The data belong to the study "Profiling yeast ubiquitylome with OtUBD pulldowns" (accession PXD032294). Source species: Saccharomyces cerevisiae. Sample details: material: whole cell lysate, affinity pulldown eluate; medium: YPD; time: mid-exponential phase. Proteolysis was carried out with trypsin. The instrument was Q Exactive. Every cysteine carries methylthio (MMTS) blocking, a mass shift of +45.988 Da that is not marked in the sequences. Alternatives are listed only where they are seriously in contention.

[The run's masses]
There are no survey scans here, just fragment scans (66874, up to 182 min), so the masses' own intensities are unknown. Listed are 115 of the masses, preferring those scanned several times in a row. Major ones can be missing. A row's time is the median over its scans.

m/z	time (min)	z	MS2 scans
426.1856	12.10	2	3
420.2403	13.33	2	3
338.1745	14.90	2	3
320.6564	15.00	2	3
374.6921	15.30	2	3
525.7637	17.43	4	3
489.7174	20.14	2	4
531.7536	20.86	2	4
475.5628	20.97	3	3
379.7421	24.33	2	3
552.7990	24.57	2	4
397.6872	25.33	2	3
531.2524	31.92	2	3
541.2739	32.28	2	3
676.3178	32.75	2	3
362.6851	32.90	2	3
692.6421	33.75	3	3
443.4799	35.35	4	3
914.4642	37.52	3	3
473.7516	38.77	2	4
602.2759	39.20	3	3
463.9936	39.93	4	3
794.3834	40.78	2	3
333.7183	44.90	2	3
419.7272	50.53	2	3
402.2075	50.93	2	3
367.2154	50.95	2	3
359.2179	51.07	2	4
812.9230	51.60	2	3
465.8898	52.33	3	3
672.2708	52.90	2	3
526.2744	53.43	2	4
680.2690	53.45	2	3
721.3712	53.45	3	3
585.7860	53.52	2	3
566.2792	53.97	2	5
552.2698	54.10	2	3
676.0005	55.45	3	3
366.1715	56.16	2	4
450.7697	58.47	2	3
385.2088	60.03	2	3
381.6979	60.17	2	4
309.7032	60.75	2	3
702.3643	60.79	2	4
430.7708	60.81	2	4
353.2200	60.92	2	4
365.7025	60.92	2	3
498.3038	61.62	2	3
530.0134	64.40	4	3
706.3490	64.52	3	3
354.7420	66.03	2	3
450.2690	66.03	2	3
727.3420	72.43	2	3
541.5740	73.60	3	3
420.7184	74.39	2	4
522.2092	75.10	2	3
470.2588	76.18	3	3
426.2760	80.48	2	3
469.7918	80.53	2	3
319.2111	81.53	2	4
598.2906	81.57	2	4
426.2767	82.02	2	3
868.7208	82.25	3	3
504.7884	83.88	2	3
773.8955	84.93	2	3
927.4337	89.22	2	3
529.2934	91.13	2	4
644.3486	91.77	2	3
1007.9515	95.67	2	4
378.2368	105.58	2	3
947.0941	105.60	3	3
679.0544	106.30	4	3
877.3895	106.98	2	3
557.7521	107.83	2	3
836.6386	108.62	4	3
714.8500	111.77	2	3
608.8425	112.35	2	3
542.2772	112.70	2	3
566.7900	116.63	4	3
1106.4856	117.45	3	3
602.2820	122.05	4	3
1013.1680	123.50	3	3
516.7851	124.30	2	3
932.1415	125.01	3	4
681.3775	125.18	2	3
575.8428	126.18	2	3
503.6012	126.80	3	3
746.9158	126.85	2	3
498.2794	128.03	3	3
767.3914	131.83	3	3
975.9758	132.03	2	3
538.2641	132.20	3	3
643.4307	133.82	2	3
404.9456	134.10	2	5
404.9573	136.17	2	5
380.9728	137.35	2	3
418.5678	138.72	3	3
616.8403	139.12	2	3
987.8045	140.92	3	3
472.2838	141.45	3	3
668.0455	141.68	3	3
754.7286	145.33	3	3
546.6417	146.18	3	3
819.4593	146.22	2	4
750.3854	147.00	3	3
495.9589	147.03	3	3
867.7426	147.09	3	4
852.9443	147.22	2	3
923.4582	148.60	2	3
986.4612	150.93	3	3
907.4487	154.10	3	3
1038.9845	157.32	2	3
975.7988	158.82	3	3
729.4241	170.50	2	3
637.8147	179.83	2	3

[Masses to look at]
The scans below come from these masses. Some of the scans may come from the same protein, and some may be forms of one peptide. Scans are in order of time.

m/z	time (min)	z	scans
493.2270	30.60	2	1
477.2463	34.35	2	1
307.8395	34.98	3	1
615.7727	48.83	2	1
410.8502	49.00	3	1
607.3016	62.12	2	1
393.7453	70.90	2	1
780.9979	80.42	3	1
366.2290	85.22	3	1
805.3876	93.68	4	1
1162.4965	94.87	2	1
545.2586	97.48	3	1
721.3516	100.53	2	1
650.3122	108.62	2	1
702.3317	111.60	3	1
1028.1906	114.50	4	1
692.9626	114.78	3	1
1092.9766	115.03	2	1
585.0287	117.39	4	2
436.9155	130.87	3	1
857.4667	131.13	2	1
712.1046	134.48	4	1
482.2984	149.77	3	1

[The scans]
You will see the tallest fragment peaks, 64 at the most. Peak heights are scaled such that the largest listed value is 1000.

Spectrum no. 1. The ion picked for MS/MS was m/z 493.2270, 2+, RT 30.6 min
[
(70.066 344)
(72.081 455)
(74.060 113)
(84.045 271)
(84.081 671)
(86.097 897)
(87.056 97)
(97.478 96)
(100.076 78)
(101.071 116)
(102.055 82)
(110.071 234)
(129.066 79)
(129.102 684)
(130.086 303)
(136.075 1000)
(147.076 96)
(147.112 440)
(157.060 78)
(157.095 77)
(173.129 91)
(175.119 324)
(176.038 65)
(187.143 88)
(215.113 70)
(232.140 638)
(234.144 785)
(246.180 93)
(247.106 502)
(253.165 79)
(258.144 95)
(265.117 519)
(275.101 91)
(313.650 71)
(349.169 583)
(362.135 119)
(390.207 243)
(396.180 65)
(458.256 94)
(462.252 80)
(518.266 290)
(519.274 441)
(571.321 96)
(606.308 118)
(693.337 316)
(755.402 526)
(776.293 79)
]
Annotation:
147.11	y1
234.14	y2
349.17	y3
462.25	y4
519.27	y5
606.31	y6
693.34	y7
129.10	y1-H2O
130.09	y1-NH3
275.10	b2-H2O
362.14	b3-H2O
102.06	a1
265.12	a2
258.14	int SGI
84.05	imm. E-H2O
84.08	imm. K-NH3
86.10	imm. L/I
136.08	imm. Y
Match: EYSSGIN(+0.98)SK
Reliability: 0.99
Also possible: n/a

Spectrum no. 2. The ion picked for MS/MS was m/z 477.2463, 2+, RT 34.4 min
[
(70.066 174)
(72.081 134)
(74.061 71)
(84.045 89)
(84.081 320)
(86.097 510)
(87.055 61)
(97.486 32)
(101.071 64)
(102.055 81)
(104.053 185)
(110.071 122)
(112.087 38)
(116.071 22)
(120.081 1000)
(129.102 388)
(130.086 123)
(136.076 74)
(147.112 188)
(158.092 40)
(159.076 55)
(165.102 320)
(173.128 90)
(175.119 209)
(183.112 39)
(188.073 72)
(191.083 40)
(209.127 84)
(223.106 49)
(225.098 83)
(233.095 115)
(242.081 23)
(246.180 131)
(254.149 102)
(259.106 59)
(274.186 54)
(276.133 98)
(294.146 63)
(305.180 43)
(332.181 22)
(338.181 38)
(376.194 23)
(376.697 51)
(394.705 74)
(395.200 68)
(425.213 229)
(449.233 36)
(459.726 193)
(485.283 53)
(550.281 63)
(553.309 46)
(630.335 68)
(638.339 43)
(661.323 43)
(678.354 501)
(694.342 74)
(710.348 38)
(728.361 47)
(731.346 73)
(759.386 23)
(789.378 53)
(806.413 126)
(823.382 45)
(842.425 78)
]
Annotation:
147.11	y1
294.15	y2
678.35	y5
806.41	y6
276.13	b2
129.10	y1-H2O
130.09	y1-NH3
661.32	y5-NH3
394.71	y6-H2O 2+
395.20	y6-NH3 2+
259.11	b2-NH3
84.05	imm. Q-NH3
84.08	imm. K-NH3
86.10	imm. L/I
101.07	imm. Q
104.05	imm. M
112.09	imm. R-NH3
120.08	imm. F
Match: FQDRIM(+15.99)K
Reliability: 0.60
Also possible: n/a

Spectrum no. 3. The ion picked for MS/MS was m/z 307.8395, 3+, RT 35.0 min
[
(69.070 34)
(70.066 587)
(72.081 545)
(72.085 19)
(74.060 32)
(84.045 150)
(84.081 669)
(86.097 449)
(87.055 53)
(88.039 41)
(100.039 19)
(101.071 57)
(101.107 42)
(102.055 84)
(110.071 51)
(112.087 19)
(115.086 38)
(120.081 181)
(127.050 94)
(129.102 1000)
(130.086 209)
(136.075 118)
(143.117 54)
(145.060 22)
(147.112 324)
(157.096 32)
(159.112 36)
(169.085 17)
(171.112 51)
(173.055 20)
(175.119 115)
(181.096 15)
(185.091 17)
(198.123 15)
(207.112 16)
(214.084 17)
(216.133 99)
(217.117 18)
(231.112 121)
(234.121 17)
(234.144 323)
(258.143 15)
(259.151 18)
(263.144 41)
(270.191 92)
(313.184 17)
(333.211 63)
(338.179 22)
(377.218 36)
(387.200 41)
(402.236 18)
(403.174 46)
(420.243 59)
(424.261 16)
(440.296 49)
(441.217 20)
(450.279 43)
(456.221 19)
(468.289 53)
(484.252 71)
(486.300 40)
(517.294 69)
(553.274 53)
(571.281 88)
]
Annotation:
147.11	y1
74.06	y1 2+
234.14	y2
333.21	y3
420.24	y4
517.29	y5
259.15	y5 2+
129.10	y1-H2O
130.09	y1-NH3
216.13	y2-H2O
217.12	y2-NH3
402.24	y4-H2O
387.20	b3-H2O
484.25	b4-H2O
571.28	b5-H2O
102.06	a1
377.22	a3
157.10	int PS-CO
185.09	int PS
313.18	int KPS
70.07	imm. P
72.08	imm. V
84.05	imm. E-H2O
84.08	imm. K-NH3
101.11	imm. K
120.08	imm. F
Match: EFKPSVSK
Reliability: 0.99
Also possible: n/a

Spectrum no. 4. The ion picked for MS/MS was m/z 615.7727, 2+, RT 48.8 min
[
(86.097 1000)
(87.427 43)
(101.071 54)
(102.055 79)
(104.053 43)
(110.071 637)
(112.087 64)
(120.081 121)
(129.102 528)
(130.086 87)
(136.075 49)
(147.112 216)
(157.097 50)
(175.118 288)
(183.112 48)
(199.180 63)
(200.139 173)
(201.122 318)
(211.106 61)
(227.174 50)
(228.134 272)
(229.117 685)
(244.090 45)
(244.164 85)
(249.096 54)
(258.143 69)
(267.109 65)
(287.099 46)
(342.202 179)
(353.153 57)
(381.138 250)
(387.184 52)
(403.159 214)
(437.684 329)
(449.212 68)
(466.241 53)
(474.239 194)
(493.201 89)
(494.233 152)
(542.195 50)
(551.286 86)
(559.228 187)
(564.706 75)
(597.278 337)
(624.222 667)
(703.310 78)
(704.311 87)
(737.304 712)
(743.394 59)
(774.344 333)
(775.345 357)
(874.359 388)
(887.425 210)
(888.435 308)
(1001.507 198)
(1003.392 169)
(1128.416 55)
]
Annotation:
175.12	y1
381.14	y3
624.22	y5
737.30	y6
874.36	y7
437.68	y7 2+
559.23	y9 2+
228.13	b2
494.23	b4
493.20	y8-H2O 2+
211.11	b2-NH3
200.14	a2
466.24	a4
244.09	int NE
249.10	int EH-H2O
267.11	int EH
86.10	imm. L/I
102.06	imm. E
110.07	imm. H
112.09	imm. R-NH3
Match: INEHLNEGCR
Reliability: 0.99
Also possible: n/a

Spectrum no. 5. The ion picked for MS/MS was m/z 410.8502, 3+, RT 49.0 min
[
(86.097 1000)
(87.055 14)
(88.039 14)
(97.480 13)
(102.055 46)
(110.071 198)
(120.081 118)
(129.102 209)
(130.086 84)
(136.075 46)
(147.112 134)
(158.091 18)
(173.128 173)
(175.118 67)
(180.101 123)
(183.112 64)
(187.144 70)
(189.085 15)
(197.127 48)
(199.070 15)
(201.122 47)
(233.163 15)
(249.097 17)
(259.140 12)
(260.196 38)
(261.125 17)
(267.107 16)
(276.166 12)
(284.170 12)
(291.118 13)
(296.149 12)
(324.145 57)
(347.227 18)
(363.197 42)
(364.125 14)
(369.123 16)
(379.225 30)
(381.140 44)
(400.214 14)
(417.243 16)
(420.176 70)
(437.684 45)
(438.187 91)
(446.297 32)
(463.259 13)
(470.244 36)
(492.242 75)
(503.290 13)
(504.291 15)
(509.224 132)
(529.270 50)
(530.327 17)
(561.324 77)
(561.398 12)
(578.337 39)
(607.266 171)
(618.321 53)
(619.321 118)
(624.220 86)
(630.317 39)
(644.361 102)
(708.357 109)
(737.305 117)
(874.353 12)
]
Same neutral mass as scan 4, at another charge and at about the same time. The peaks in common include scan 4's y1, y3, y5, y6, y7 and y7 2+.
Annotation:
175.12	y1
381.14	y3
624.22	y5
737.31	y6
874.35	y7
437.68	y7 2+
158.09	y1-NH3
86.10	imm. L/I
87.06	imm. N
102.06	imm. E
110.07	imm. H
Match: INEHLNEGCR
Reliability: 0.99
Also possible: n/a

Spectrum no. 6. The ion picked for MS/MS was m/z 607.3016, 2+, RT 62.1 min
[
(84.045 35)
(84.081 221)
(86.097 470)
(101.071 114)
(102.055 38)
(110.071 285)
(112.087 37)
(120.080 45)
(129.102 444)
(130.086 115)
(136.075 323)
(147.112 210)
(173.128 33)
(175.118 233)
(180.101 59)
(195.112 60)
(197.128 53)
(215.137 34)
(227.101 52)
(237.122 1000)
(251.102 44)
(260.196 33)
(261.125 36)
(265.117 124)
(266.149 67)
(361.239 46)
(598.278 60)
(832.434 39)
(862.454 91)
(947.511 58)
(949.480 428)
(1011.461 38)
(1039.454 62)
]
Annotation:
147.11	y1
260.20	y2
361.24	y3
862.45	y8
949.48	y9
265.12	b2
129.10	y1-H2O
130.09	y1-NH3
237.12	a2
197.13	int TI-H2O
215.14	int TI
251.10	int YS
84.08	imm. K-NH3
86.10	imm. L/I
136.08	imm. Y
Match: TYSGTDIDTIK
Reliability: 0.99
Also possible: n/a

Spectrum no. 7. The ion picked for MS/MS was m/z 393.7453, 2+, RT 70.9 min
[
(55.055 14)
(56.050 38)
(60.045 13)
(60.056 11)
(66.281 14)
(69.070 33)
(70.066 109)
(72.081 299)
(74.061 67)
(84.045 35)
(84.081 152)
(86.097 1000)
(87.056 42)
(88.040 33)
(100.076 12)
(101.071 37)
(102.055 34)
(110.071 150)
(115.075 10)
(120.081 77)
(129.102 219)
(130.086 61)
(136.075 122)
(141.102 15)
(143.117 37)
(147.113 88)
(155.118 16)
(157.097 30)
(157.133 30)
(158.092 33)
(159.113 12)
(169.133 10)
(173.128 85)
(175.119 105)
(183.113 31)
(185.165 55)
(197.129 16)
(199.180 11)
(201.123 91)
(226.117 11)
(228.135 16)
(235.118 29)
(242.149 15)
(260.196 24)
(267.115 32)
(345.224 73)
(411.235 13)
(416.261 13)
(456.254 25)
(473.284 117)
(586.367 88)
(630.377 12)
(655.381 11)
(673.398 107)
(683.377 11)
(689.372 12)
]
Annotation:
175.12	y1
345.22	y3
473.28	y4
586.37	y5
673.40	y6
201.12	b2
158.09	y1-NH3
456.25	y4-NH3
655.38	y6-H2O
183.11	b2-H2O
173.13	a2
242.15	int IQ
60.05	imm. S
84.05	imm. Q-NH3
86.10	imm. L/I
101.07	imm. Q
Match: LSIQGIR
Reliability: 0.99
Also possible: n/a

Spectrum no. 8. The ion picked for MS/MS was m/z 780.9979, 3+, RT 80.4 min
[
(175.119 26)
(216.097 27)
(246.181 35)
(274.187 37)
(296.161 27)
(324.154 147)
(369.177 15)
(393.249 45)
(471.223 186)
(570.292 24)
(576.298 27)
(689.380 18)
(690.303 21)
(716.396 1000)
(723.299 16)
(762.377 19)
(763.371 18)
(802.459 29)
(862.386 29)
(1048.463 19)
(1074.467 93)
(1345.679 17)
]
Annotation:
175.12	y1
690.30	y6
862.39	y8
1074.47	y10
Match: EGEVEPVDM(+15.99)YTPDTAADEEAR via the M+1 peak
Reliability: 0.60
Also possible: n/a

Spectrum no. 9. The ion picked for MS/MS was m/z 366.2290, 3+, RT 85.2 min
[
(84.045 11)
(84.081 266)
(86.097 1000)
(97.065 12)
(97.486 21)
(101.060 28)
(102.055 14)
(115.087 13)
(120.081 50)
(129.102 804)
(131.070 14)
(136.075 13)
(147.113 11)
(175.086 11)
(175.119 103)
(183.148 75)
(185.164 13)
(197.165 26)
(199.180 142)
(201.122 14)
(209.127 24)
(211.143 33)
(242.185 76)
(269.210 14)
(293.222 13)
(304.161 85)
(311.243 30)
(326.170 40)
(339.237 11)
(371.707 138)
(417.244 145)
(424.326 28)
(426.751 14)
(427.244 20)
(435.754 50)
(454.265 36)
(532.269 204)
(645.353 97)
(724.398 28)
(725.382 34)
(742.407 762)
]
Annotation:
175.12	y1
304.16	y2
417.24	y3
209.13	y3 2+
532.27	y4
645.35	y5
742.41	y6
371.71	y6 2+
435.75	y7 2+
724.40	y6-H2O
725.38	y6-NH3
426.75	y7-H2O 2+
427.24	y7-NH3 2+
199.18	a2
183.15	int PL-CO
211.14	int PL
242.19	int LK
326.17	int PLD
339.24	int LKP
454.27	int KPLD
84.05	imm. E-H2O
84.08	imm. K-NH3
86.10	imm. L/I
102.06	imm. E
Match: LLKPLDLER
Reliability: 0.99
Also possible: n/a

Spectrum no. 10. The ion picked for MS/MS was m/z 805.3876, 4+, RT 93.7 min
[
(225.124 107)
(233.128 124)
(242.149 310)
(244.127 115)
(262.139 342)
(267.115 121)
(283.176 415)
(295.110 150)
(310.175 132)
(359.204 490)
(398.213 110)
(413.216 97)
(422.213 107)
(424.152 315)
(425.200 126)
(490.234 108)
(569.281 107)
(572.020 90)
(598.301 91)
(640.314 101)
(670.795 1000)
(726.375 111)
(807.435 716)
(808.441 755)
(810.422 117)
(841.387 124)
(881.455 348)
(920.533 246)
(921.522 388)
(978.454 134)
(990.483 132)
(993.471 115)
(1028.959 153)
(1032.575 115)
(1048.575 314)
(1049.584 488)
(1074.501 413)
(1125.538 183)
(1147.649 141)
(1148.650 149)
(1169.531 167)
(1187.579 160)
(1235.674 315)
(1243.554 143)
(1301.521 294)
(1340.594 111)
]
Annotation:
262.14	y2
425.20	y3
726.38	y6
841.39	y7
978.45	y8
1125.54	y9
1169.53	y20 2+
242.15	b2
413.22	b4
810.42	b7
881.46	b8
244.13	y2-H2O
225.12	b2-NH3
283.18	int PGK
422.21	int GNLH
Match: IQGNLHFAPGKPYQNAYGHFHDTSLYDK
Reliability: 0.90
Also possible: n/a

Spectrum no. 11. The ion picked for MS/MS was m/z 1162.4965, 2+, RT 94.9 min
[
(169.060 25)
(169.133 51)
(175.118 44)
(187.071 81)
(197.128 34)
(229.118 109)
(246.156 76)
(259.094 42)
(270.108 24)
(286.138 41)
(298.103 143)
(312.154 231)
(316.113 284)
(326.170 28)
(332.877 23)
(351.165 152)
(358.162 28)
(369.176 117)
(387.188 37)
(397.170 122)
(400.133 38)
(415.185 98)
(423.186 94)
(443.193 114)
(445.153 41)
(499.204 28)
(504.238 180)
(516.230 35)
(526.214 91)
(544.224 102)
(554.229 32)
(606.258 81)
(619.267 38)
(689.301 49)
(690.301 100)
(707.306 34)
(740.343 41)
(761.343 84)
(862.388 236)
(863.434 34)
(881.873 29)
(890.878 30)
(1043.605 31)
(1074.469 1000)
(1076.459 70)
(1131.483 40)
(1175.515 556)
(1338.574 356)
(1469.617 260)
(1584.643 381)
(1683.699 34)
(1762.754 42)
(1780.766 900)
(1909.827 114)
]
Annotation:
175.12	y1
246.16	y2
504.24	y4
619.27	y5
690.30	y6
761.34	y7
862.39	y8
1074.47	y10
1175.52	y11
1338.57	y12
1469.62	y13
1584.64	y14
1683.70	y15
1780.77	y16
890.88	y16 2+
1909.83	y17
187.07	b2
316.11	b3
415.19	b4
544.22	b5
740.34	b7
1762.75	y16-H2O
881.87	y16-H2O 2+
169.06	b2-H2O
298.10	b3-H2O
397.17	b4-H2O
526.21	b5-H2O
387.19	a4
516.23	a5
169.13	int PV-CO
197.13	int PV
229.12	int EV
259.09	int EE
286.14	int GEV
312.15	int PVD
326.17	int VEP
358.16	int EVE
443.19	int PVDM
445.15	int ADEE
606.26	int PVDMY
707.31	int PVDMYT
Match: EGEVEPVDMYTPDTAADEEAR
Reliability: 0.99
Also possible: n/a

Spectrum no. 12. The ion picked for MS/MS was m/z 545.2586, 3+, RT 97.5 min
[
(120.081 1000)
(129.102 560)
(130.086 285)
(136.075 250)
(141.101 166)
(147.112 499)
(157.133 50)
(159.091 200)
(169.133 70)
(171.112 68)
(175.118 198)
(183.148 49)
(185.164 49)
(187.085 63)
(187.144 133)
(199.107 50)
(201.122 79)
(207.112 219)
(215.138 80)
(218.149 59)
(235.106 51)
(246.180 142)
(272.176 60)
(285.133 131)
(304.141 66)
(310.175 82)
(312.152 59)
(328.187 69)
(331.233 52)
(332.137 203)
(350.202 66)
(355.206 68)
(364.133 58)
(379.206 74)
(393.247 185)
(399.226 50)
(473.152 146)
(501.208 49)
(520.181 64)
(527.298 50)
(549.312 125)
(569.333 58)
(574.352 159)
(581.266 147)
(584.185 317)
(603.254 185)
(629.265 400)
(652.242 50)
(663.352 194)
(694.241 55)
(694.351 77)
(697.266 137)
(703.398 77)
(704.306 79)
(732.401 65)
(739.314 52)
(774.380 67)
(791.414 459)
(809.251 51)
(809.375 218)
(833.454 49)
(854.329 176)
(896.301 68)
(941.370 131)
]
Annotation:
175.12	y1
379.21	y3
581.27	y5
694.35	y6
809.38	y7
285.13	b2
501.21	b4
629.27	b5
312.15	int PVD
328.19	int VDI
120.08	imm. F
Match: HFSEQPVDISDFGR
Reliability: 0.99
Also possible: n/a

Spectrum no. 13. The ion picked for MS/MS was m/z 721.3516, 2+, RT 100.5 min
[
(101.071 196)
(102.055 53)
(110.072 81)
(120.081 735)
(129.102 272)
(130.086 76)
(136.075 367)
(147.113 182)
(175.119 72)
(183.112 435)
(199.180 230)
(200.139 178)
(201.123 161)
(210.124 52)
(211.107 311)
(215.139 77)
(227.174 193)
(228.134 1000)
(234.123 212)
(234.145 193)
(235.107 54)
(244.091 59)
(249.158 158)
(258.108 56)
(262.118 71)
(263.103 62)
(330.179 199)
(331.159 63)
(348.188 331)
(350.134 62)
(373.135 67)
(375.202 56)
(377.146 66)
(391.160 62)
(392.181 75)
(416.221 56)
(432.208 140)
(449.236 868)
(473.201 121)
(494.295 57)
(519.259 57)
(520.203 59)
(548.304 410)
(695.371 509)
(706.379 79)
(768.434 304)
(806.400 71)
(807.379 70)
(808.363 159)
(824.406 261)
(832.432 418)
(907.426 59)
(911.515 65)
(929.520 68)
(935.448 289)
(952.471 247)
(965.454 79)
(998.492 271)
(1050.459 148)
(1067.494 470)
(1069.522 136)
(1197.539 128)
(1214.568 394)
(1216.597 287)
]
Annotation:
147.11	y1
234.15	y2
348.19	y3
449.24	y4
548.30	y5
695.37	y6
824.41	y7
952.47	y8
1067.49	y9
1214.57	y10
228.13	b2
375.20	b3
129.10	y1-H2O
130.09	y1-NH3
330.18	y3-H2O
331.16	y3-NH3
432.21	y4-NH3
806.40	y7-H2O
935.45	y8-NH3
1197.54	y10-NH3
210.12	b2-H2O
211.11	b2-NH3
473.20	b4-NH3
200.14	a2
183.11	int VT-H2O
201.12	int VT
234.12	int NF-CO
235.11	int FD-CO
244.09	int DQ
258.11	int QE
262.12	int NF
263.10	int FD
373.14	int DQE
377.15	int NFD
391.16	int FDQ
520.20	int FDQE
101.07	imm. Q
102.06	imm. E
120.08	imm. F
Match: LNFDQEFVTNSK
Reliability: 0.99
Also possible: n/a

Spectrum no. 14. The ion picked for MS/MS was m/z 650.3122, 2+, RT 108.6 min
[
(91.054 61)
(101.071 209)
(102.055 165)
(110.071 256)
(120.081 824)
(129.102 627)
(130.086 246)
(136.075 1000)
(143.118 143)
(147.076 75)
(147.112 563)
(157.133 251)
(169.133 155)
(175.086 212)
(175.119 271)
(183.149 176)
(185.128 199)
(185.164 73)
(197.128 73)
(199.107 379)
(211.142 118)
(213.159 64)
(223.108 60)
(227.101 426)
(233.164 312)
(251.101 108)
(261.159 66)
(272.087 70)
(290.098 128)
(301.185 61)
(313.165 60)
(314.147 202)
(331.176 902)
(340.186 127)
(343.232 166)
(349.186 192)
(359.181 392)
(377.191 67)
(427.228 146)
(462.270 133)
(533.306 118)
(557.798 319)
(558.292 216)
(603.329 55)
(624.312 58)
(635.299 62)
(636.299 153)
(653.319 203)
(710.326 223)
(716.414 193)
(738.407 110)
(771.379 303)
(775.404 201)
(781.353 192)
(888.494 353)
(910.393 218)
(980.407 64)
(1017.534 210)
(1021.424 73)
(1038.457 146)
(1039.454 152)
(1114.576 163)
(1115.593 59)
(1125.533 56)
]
Annotation:
147.11	y1
603.33	y5
716.41	y6
1125.53	y9
290.10	b3
129.10	y1-H2O
130.09	y1-NH3
272.09	b3-H2O
147.08	a2
102.06	imm. E
136.08	imm. Y
Match: SSDYMIVEDLK
Reliability: 0.99
Also possible: n/a

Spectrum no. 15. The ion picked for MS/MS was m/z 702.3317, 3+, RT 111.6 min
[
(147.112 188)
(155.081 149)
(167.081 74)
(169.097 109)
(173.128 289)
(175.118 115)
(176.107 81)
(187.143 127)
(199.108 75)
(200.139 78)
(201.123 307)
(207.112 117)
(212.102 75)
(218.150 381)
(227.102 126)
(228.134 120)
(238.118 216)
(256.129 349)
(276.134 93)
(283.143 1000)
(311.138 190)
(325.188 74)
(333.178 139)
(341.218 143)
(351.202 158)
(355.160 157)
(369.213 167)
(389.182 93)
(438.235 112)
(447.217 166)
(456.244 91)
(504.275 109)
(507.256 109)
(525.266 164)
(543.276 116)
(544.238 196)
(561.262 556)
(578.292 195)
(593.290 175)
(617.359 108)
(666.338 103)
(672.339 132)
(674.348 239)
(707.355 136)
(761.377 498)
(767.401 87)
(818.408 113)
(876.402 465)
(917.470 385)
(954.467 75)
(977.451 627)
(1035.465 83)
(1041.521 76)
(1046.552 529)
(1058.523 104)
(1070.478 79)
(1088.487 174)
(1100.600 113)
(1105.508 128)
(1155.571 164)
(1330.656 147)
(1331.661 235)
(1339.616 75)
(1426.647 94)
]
Annotation:
147.11	y1
218.15	y2
333.18	y3
447.22	y4
561.26	y5
674.35	y6
761.38	y7
876.40	y8
977.45	y9
1105.51	y10
1339.62	y12
1426.65	y13
311.14	b2
200.14	y2-H2O
201.12	y2-NH3
544.24	y5-NH3
1088.49	y10-NH3
283.14	a2
155.08	int PG
228.13	int IN
238.12	int PGT-H2O
256.13	int PGT
276.13	int FQ
369.21	int PGTL
456.24	int PGTLS
543.28	int PGTLSS
Match: FYPGTLSSFQTDSINNDAK
Reliability: 0.99
Also possible: n/a

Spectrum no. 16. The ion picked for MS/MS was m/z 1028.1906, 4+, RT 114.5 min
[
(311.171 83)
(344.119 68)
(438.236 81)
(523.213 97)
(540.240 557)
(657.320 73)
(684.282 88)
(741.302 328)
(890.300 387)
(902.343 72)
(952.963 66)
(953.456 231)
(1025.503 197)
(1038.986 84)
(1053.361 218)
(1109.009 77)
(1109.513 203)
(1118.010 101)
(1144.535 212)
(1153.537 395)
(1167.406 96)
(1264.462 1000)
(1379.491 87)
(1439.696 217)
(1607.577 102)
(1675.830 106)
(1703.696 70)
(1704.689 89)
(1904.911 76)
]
Annotation:
438.24	y4
684.28	y6
741.30	y7
890.30	y8
1053.36	y9
1167.41	y10
1264.46	y11
1379.49	y12
1607.58	y14
902.34	y16 2+
657.32	b6
1025.50	b10
1439.70	b14
1675.83	b16
1904.91	b19
952.96	b19 2+
1038.99	b21 2+
1118.01	b23 2+
1153.54	b24 2+
1109.01	b23-H2O 2+
1109.51	b23-NH3 2+
1144.54	b24-H2O 2+
311.17	int PVN
344.12	int NND
540.24	int PVNND
953.46	b19 2+ iso1
Match: LNSEGRPVGDATELHVGGN(+0.98)GDGTAPVNNDPNYCGPCYGAK via the M+1 peak
Reliability: 0.90
Also possible: n/a

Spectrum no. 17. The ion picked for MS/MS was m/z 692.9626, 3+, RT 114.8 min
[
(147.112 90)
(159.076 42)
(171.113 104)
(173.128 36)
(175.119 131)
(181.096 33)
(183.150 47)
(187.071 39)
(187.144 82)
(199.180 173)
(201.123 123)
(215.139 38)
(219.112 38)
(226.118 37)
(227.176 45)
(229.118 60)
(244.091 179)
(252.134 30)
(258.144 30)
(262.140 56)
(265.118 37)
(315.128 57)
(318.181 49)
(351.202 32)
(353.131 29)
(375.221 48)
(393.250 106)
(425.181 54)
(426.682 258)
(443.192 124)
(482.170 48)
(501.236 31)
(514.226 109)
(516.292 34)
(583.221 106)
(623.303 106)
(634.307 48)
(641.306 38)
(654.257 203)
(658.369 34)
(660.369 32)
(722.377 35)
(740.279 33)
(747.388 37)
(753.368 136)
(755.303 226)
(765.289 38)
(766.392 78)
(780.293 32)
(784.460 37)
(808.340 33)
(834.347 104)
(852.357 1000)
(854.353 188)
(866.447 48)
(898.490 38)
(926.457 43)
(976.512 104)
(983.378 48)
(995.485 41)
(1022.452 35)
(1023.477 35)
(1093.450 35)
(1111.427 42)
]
Annotation:
147.11	y1
353.13	y3
482.17	y4
583.22	y5
654.26	y6
755.30	y7
852.36	y8
426.68	y8 2+
1022.45	y10
187.07	b2
315.13	b3
740.28	b6
983.38	b8
1111.43	b10
834.35	y8-H2O
159.08	a2
171.11	int GI
244.09	int QD
425.18	int YFN
Match: GEQDYFNEAGIPTATEGCK via the M+1 peak
Reliability: 0.99
Also possible: n/a

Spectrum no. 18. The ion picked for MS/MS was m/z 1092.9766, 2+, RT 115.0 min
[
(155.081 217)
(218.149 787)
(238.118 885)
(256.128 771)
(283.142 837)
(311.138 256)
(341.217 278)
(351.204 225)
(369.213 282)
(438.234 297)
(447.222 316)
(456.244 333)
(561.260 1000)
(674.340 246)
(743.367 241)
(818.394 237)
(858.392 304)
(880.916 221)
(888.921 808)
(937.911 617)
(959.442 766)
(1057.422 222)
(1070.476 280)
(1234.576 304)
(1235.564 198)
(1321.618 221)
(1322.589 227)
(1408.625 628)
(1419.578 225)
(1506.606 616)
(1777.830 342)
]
Relative to scan 15, the neutral mass is about 79.97 Da heavier. Shared peaks include scan 15's b2, y2, y4, y5 and y6. Moved by the same mass: that scan's y9 to 1057.42, y12 to 1419.58, y13 to 1506.61.
Annotation:
218.15	y2
447.22	y4
561.26	y5
674.34	y6
1057.42	y9
1419.58	y12
1506.61	y13
937.91	y17 2+
311.14	b2
743.37	y7-H3PO4
858.39	y8-H3PO4
959.44	y9-H3PO4
1234.58	y11-H3PO4
1408.63	y13-H3PO4
888.92	y17-H3PO4 2+
283.14	a2
155.08	int PG
238.12	int PGT-H2O
256.13	int PGT
369.21	int PGTL
456.24	int PGTLS
Match: FYPGTLSSFQTDS(+79.97)INNDAK
Reliability: 0.98
Also possible: n/a

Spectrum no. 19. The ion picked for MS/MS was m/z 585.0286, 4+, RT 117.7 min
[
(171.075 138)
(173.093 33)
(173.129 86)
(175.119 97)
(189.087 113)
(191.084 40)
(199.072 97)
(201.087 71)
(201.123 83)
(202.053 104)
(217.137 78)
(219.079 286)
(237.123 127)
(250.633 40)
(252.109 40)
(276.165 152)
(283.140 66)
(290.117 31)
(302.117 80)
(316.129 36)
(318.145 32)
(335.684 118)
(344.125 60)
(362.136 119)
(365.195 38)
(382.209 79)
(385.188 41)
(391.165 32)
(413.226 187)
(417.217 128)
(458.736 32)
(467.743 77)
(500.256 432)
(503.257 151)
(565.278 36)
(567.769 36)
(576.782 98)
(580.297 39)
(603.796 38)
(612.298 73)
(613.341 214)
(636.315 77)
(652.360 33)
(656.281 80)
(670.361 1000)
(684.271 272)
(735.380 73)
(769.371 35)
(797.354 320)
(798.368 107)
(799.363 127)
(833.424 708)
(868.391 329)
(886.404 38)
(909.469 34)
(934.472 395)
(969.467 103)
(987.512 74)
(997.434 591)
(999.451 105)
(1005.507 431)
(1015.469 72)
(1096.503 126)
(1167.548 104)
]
Annotation:
175.12	y1
276.17	y2
413.23	y3
500.26	y4
250.63	y4 2+
613.34	y5
670.36	y6
335.68	y6 2+
833.42	y7
417.22	y7 2+
934.47	y8
467.74	y8 2+
1005.51	y9
503.26	y9 2+
576.78	y10 2+
612.30	y11 2+
886.40	b8
652.36	y6-H2O
458.74	y8-H2O 2+
987.51	y9-H2O
567.77	y10-H2O 2+
580.30	y11-CH4SO 2+
199.07	b2-H2O
362.14	b3-H2O
684.27	b6-H2O
797.35	b7-H2O
868.39	b8-H2O
997.43	b9-H2O
1096.50	b10-H2O
1167.55	b11-H2O
189.09	a2
173.09	int AT
173.13	int LS-CO
191.08	int AM(+15.99)-CO
201.09	int AE
201.12	int LS
219.08	int AM(+15.99)
252.11	int NH
290.12	int AM(+15.99)A
318.15	int VAM(+15.99)
365.20	int NHL
391.17	int AM(+15.99)AT
Match: ESYANHLAEVAM(+15.99)ATYGLSHTR
Reliability: 0.90
Also possible: n/a

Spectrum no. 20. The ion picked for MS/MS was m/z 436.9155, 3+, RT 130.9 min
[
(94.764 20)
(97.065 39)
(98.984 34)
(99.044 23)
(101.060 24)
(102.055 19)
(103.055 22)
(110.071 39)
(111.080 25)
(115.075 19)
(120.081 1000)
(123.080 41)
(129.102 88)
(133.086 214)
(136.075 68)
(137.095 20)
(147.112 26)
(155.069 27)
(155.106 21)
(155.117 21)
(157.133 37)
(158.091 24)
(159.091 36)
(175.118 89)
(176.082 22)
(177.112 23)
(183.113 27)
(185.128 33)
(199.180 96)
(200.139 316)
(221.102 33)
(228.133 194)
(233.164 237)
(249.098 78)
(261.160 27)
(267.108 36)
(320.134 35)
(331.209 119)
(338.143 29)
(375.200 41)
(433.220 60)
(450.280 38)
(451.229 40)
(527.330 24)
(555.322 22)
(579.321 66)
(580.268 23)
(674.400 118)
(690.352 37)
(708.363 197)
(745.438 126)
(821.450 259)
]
Annotation:
147.11	y1
450.28	y3
579.32	y4
708.36	y5
821.45	y6
261.16	b2
375.20	b3
129.10	y1-H2O
690.35	y5-H2O
233.16	a2
200.14	int LN-CO
228.13	int LN
433.22	int EFR
102.06	imm. E
120.08	imm. F
Match: FLNIIEEFRK
Reliability: 0.99
Also possible: n/a

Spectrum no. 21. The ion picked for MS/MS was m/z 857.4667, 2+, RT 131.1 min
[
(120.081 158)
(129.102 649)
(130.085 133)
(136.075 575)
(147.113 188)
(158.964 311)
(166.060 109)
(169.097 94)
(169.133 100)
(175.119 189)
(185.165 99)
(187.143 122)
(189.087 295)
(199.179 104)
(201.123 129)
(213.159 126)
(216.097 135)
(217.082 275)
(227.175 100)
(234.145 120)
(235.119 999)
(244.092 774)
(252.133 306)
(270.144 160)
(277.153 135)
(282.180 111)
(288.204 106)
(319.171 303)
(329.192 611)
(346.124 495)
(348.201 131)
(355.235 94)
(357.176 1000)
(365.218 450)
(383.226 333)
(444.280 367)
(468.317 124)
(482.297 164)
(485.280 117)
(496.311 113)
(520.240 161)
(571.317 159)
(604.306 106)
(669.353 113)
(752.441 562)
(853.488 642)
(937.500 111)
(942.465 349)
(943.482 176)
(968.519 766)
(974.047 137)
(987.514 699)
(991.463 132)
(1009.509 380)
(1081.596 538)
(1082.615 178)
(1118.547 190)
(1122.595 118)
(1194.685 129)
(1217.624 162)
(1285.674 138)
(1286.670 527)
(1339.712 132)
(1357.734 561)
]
Annotation:
175.12	y1
329.19	y3
485.28	y5
752.44	y8
853.49	y9
968.52	y10
1081.60	y11
1194.69	y12
1357.73	y13
244.09	b2
357.18	b3
520.24	b4
1286.67	b12
216.10	a2
189.09	int DT-CO
199.18	int LI-CO
217.08	int DT
227.18	int LI
277.15	int IY
136.08	imm. Y
Match: NEIYLIDTPGIGVPGR
Reliability: 0.90
Also possible: n/a

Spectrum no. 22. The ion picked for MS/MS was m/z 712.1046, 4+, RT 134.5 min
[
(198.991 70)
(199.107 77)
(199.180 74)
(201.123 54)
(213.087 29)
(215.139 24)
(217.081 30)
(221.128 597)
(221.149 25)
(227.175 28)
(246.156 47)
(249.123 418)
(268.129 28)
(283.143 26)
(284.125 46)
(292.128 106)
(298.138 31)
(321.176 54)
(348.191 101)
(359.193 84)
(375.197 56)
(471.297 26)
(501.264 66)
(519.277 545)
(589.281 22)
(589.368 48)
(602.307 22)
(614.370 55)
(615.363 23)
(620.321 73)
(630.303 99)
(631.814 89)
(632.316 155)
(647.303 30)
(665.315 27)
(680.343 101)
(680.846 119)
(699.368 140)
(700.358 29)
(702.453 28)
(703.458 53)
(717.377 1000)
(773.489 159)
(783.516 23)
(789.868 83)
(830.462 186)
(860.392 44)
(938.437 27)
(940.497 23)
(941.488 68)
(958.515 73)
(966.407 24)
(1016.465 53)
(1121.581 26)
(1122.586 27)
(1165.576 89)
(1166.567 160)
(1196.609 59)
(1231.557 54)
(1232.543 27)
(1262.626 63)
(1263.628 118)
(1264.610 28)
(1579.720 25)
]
Annotation:
321.18	y3
519.28	y5
620.32	y6
717.38	y7
359.19	y7 2+
830.46	y8
958.52	y9
1121.58	y10
249.12	b2
348.19	b3
665.32	b6
501.26	y5-H2O
602.31	y6-H2O
699.37	y7-H2O
941.49	y9-NH3
647.30	b6-H2O
221.13	a2
199.11	int PT
217.08	int SE
292.13	int YQ
1122.59	y10 iso1
Match: TFVSETANDIEKNQFYQLPTPTSSK
Reliability: 0.90
Also possible: n/a

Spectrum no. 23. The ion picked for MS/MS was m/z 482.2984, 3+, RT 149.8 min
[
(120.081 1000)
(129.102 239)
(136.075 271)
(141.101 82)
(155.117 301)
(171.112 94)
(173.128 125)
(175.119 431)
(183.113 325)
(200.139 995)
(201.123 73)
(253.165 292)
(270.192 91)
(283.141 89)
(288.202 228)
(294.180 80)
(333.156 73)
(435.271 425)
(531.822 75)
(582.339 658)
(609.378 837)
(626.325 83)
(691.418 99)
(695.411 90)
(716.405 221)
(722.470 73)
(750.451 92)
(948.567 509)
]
Annotation:
175.12	y1
288.20	y2
435.27	y3
582.34	y4
948.57	y8
609.38	y10 2+
270.19	y2-H2O
200.14	a2
120.08	imm. F
Match: NIIRPGVLFFIR
Reliability: 0.99
Also possible: n/a

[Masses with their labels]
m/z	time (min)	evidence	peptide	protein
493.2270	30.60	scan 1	EYSSGIN(+0.98)SK	MGM101
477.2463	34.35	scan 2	FQDRIM(+15.99)K (uncertain)	RAD50, if the peptide is right
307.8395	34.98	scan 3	EFKPSVSK	PSD1
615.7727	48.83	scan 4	INEHLNEGCR	ERV46
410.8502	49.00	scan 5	INEHLNEGCR	ERV46
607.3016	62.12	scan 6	TYSGTDIDTIK	RAD50
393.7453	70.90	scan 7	LSIQGIR	RAD50
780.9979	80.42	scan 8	EGEVEPVDM(+15.99)YTPDTAADEEAR via the M+1 peak (uncertain)	STE2, if the peptide is right
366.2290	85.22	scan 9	LLKPLDLER	SSM4
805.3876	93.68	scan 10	IQGNLHFAPGKPYQNAYGHFHDTSLYDK	ERV46
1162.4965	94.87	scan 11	EGEVEPVDMYTPDTAADEEAR	STE2
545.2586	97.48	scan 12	HFSEQPVDISDFGR	ULS1
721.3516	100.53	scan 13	LNFDQEFVTNSK	PSD1
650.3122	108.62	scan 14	SSDYMIVEDLK	FMP27
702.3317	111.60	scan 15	FYPGTLSSFQTDSINNDAK	STE2
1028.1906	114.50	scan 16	LNSEGRPVGDATELHVGGN(+0.98)GDGTAPVNNDPNYCGPCYGAK via the M+1 peak	ERV46
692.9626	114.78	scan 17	GEQDYFNEAGIPTATEGCK via the M+1 peak	MGM101
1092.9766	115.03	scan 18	FYPGTLSSFQTDS(+79.97)INNDAK	STE2
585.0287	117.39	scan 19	ESYANHLAEVAM(+15.99)ATYGLSHTR	PDR5
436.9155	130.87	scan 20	FLNIIEEFRK	ULS1
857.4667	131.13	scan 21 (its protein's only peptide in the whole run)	NEIYLIDTPGIGVPGR	MTG1 (rests on one peptide)
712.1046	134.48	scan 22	TFVSETANDIEKNQFYQLPTPTSSK	a variant or close relative of STE2
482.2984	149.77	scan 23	NIIRPGVLFFIR	SSM4

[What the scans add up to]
- Scans 1 and 17: 2 peptides of Mitochondrial genome maintenance protein MGM101 (MGM101, P32787). These scans cover residues 64-72 and 191-209 of its 269 residues.
- Scans 3 and 13: 2 peptides of Phosphatidylserine decarboxylase proenzyme 1, mitochondrial (PSD1, P39006). These scans cover residues 298-305 and 412-423 of its 500 residues.
- Scans 4, 5, 10 and 16: 3 peptides of ER-derived vesicles protein ERV46 (ERV46, P39727). These scans cover residues 108-147, 198-207 and 217-244 of its 415 residues.
- Scans 6 and 7: 2 peptides of DNA repair protein RAD50 (RAD50, P12753). These scans cover residues 7-13 and 1160-1170 of its 1312 residues. Scan 2 may belong here too.
- Scans 9 and 23: 2 peptides of ERAD-associated E3 ubiquitin-protein ligase DOA10 (SSM4, P40318). These scans cover residues 699-710 and 919-927 of its 1319 residues.
- Scans 11, 15, 18 and 22: 3 peptides of Pheromone alpha factor receptor (STE2, D6VTK4) or of its close relatives. Scan 8 may belong here too.
- Scans 12 and 20: 2 peptides of ATP-dependent helicase ULS1 (ULS1, Q08562). These scans cover residues 315-328 and 802-811 of its 1619 residues.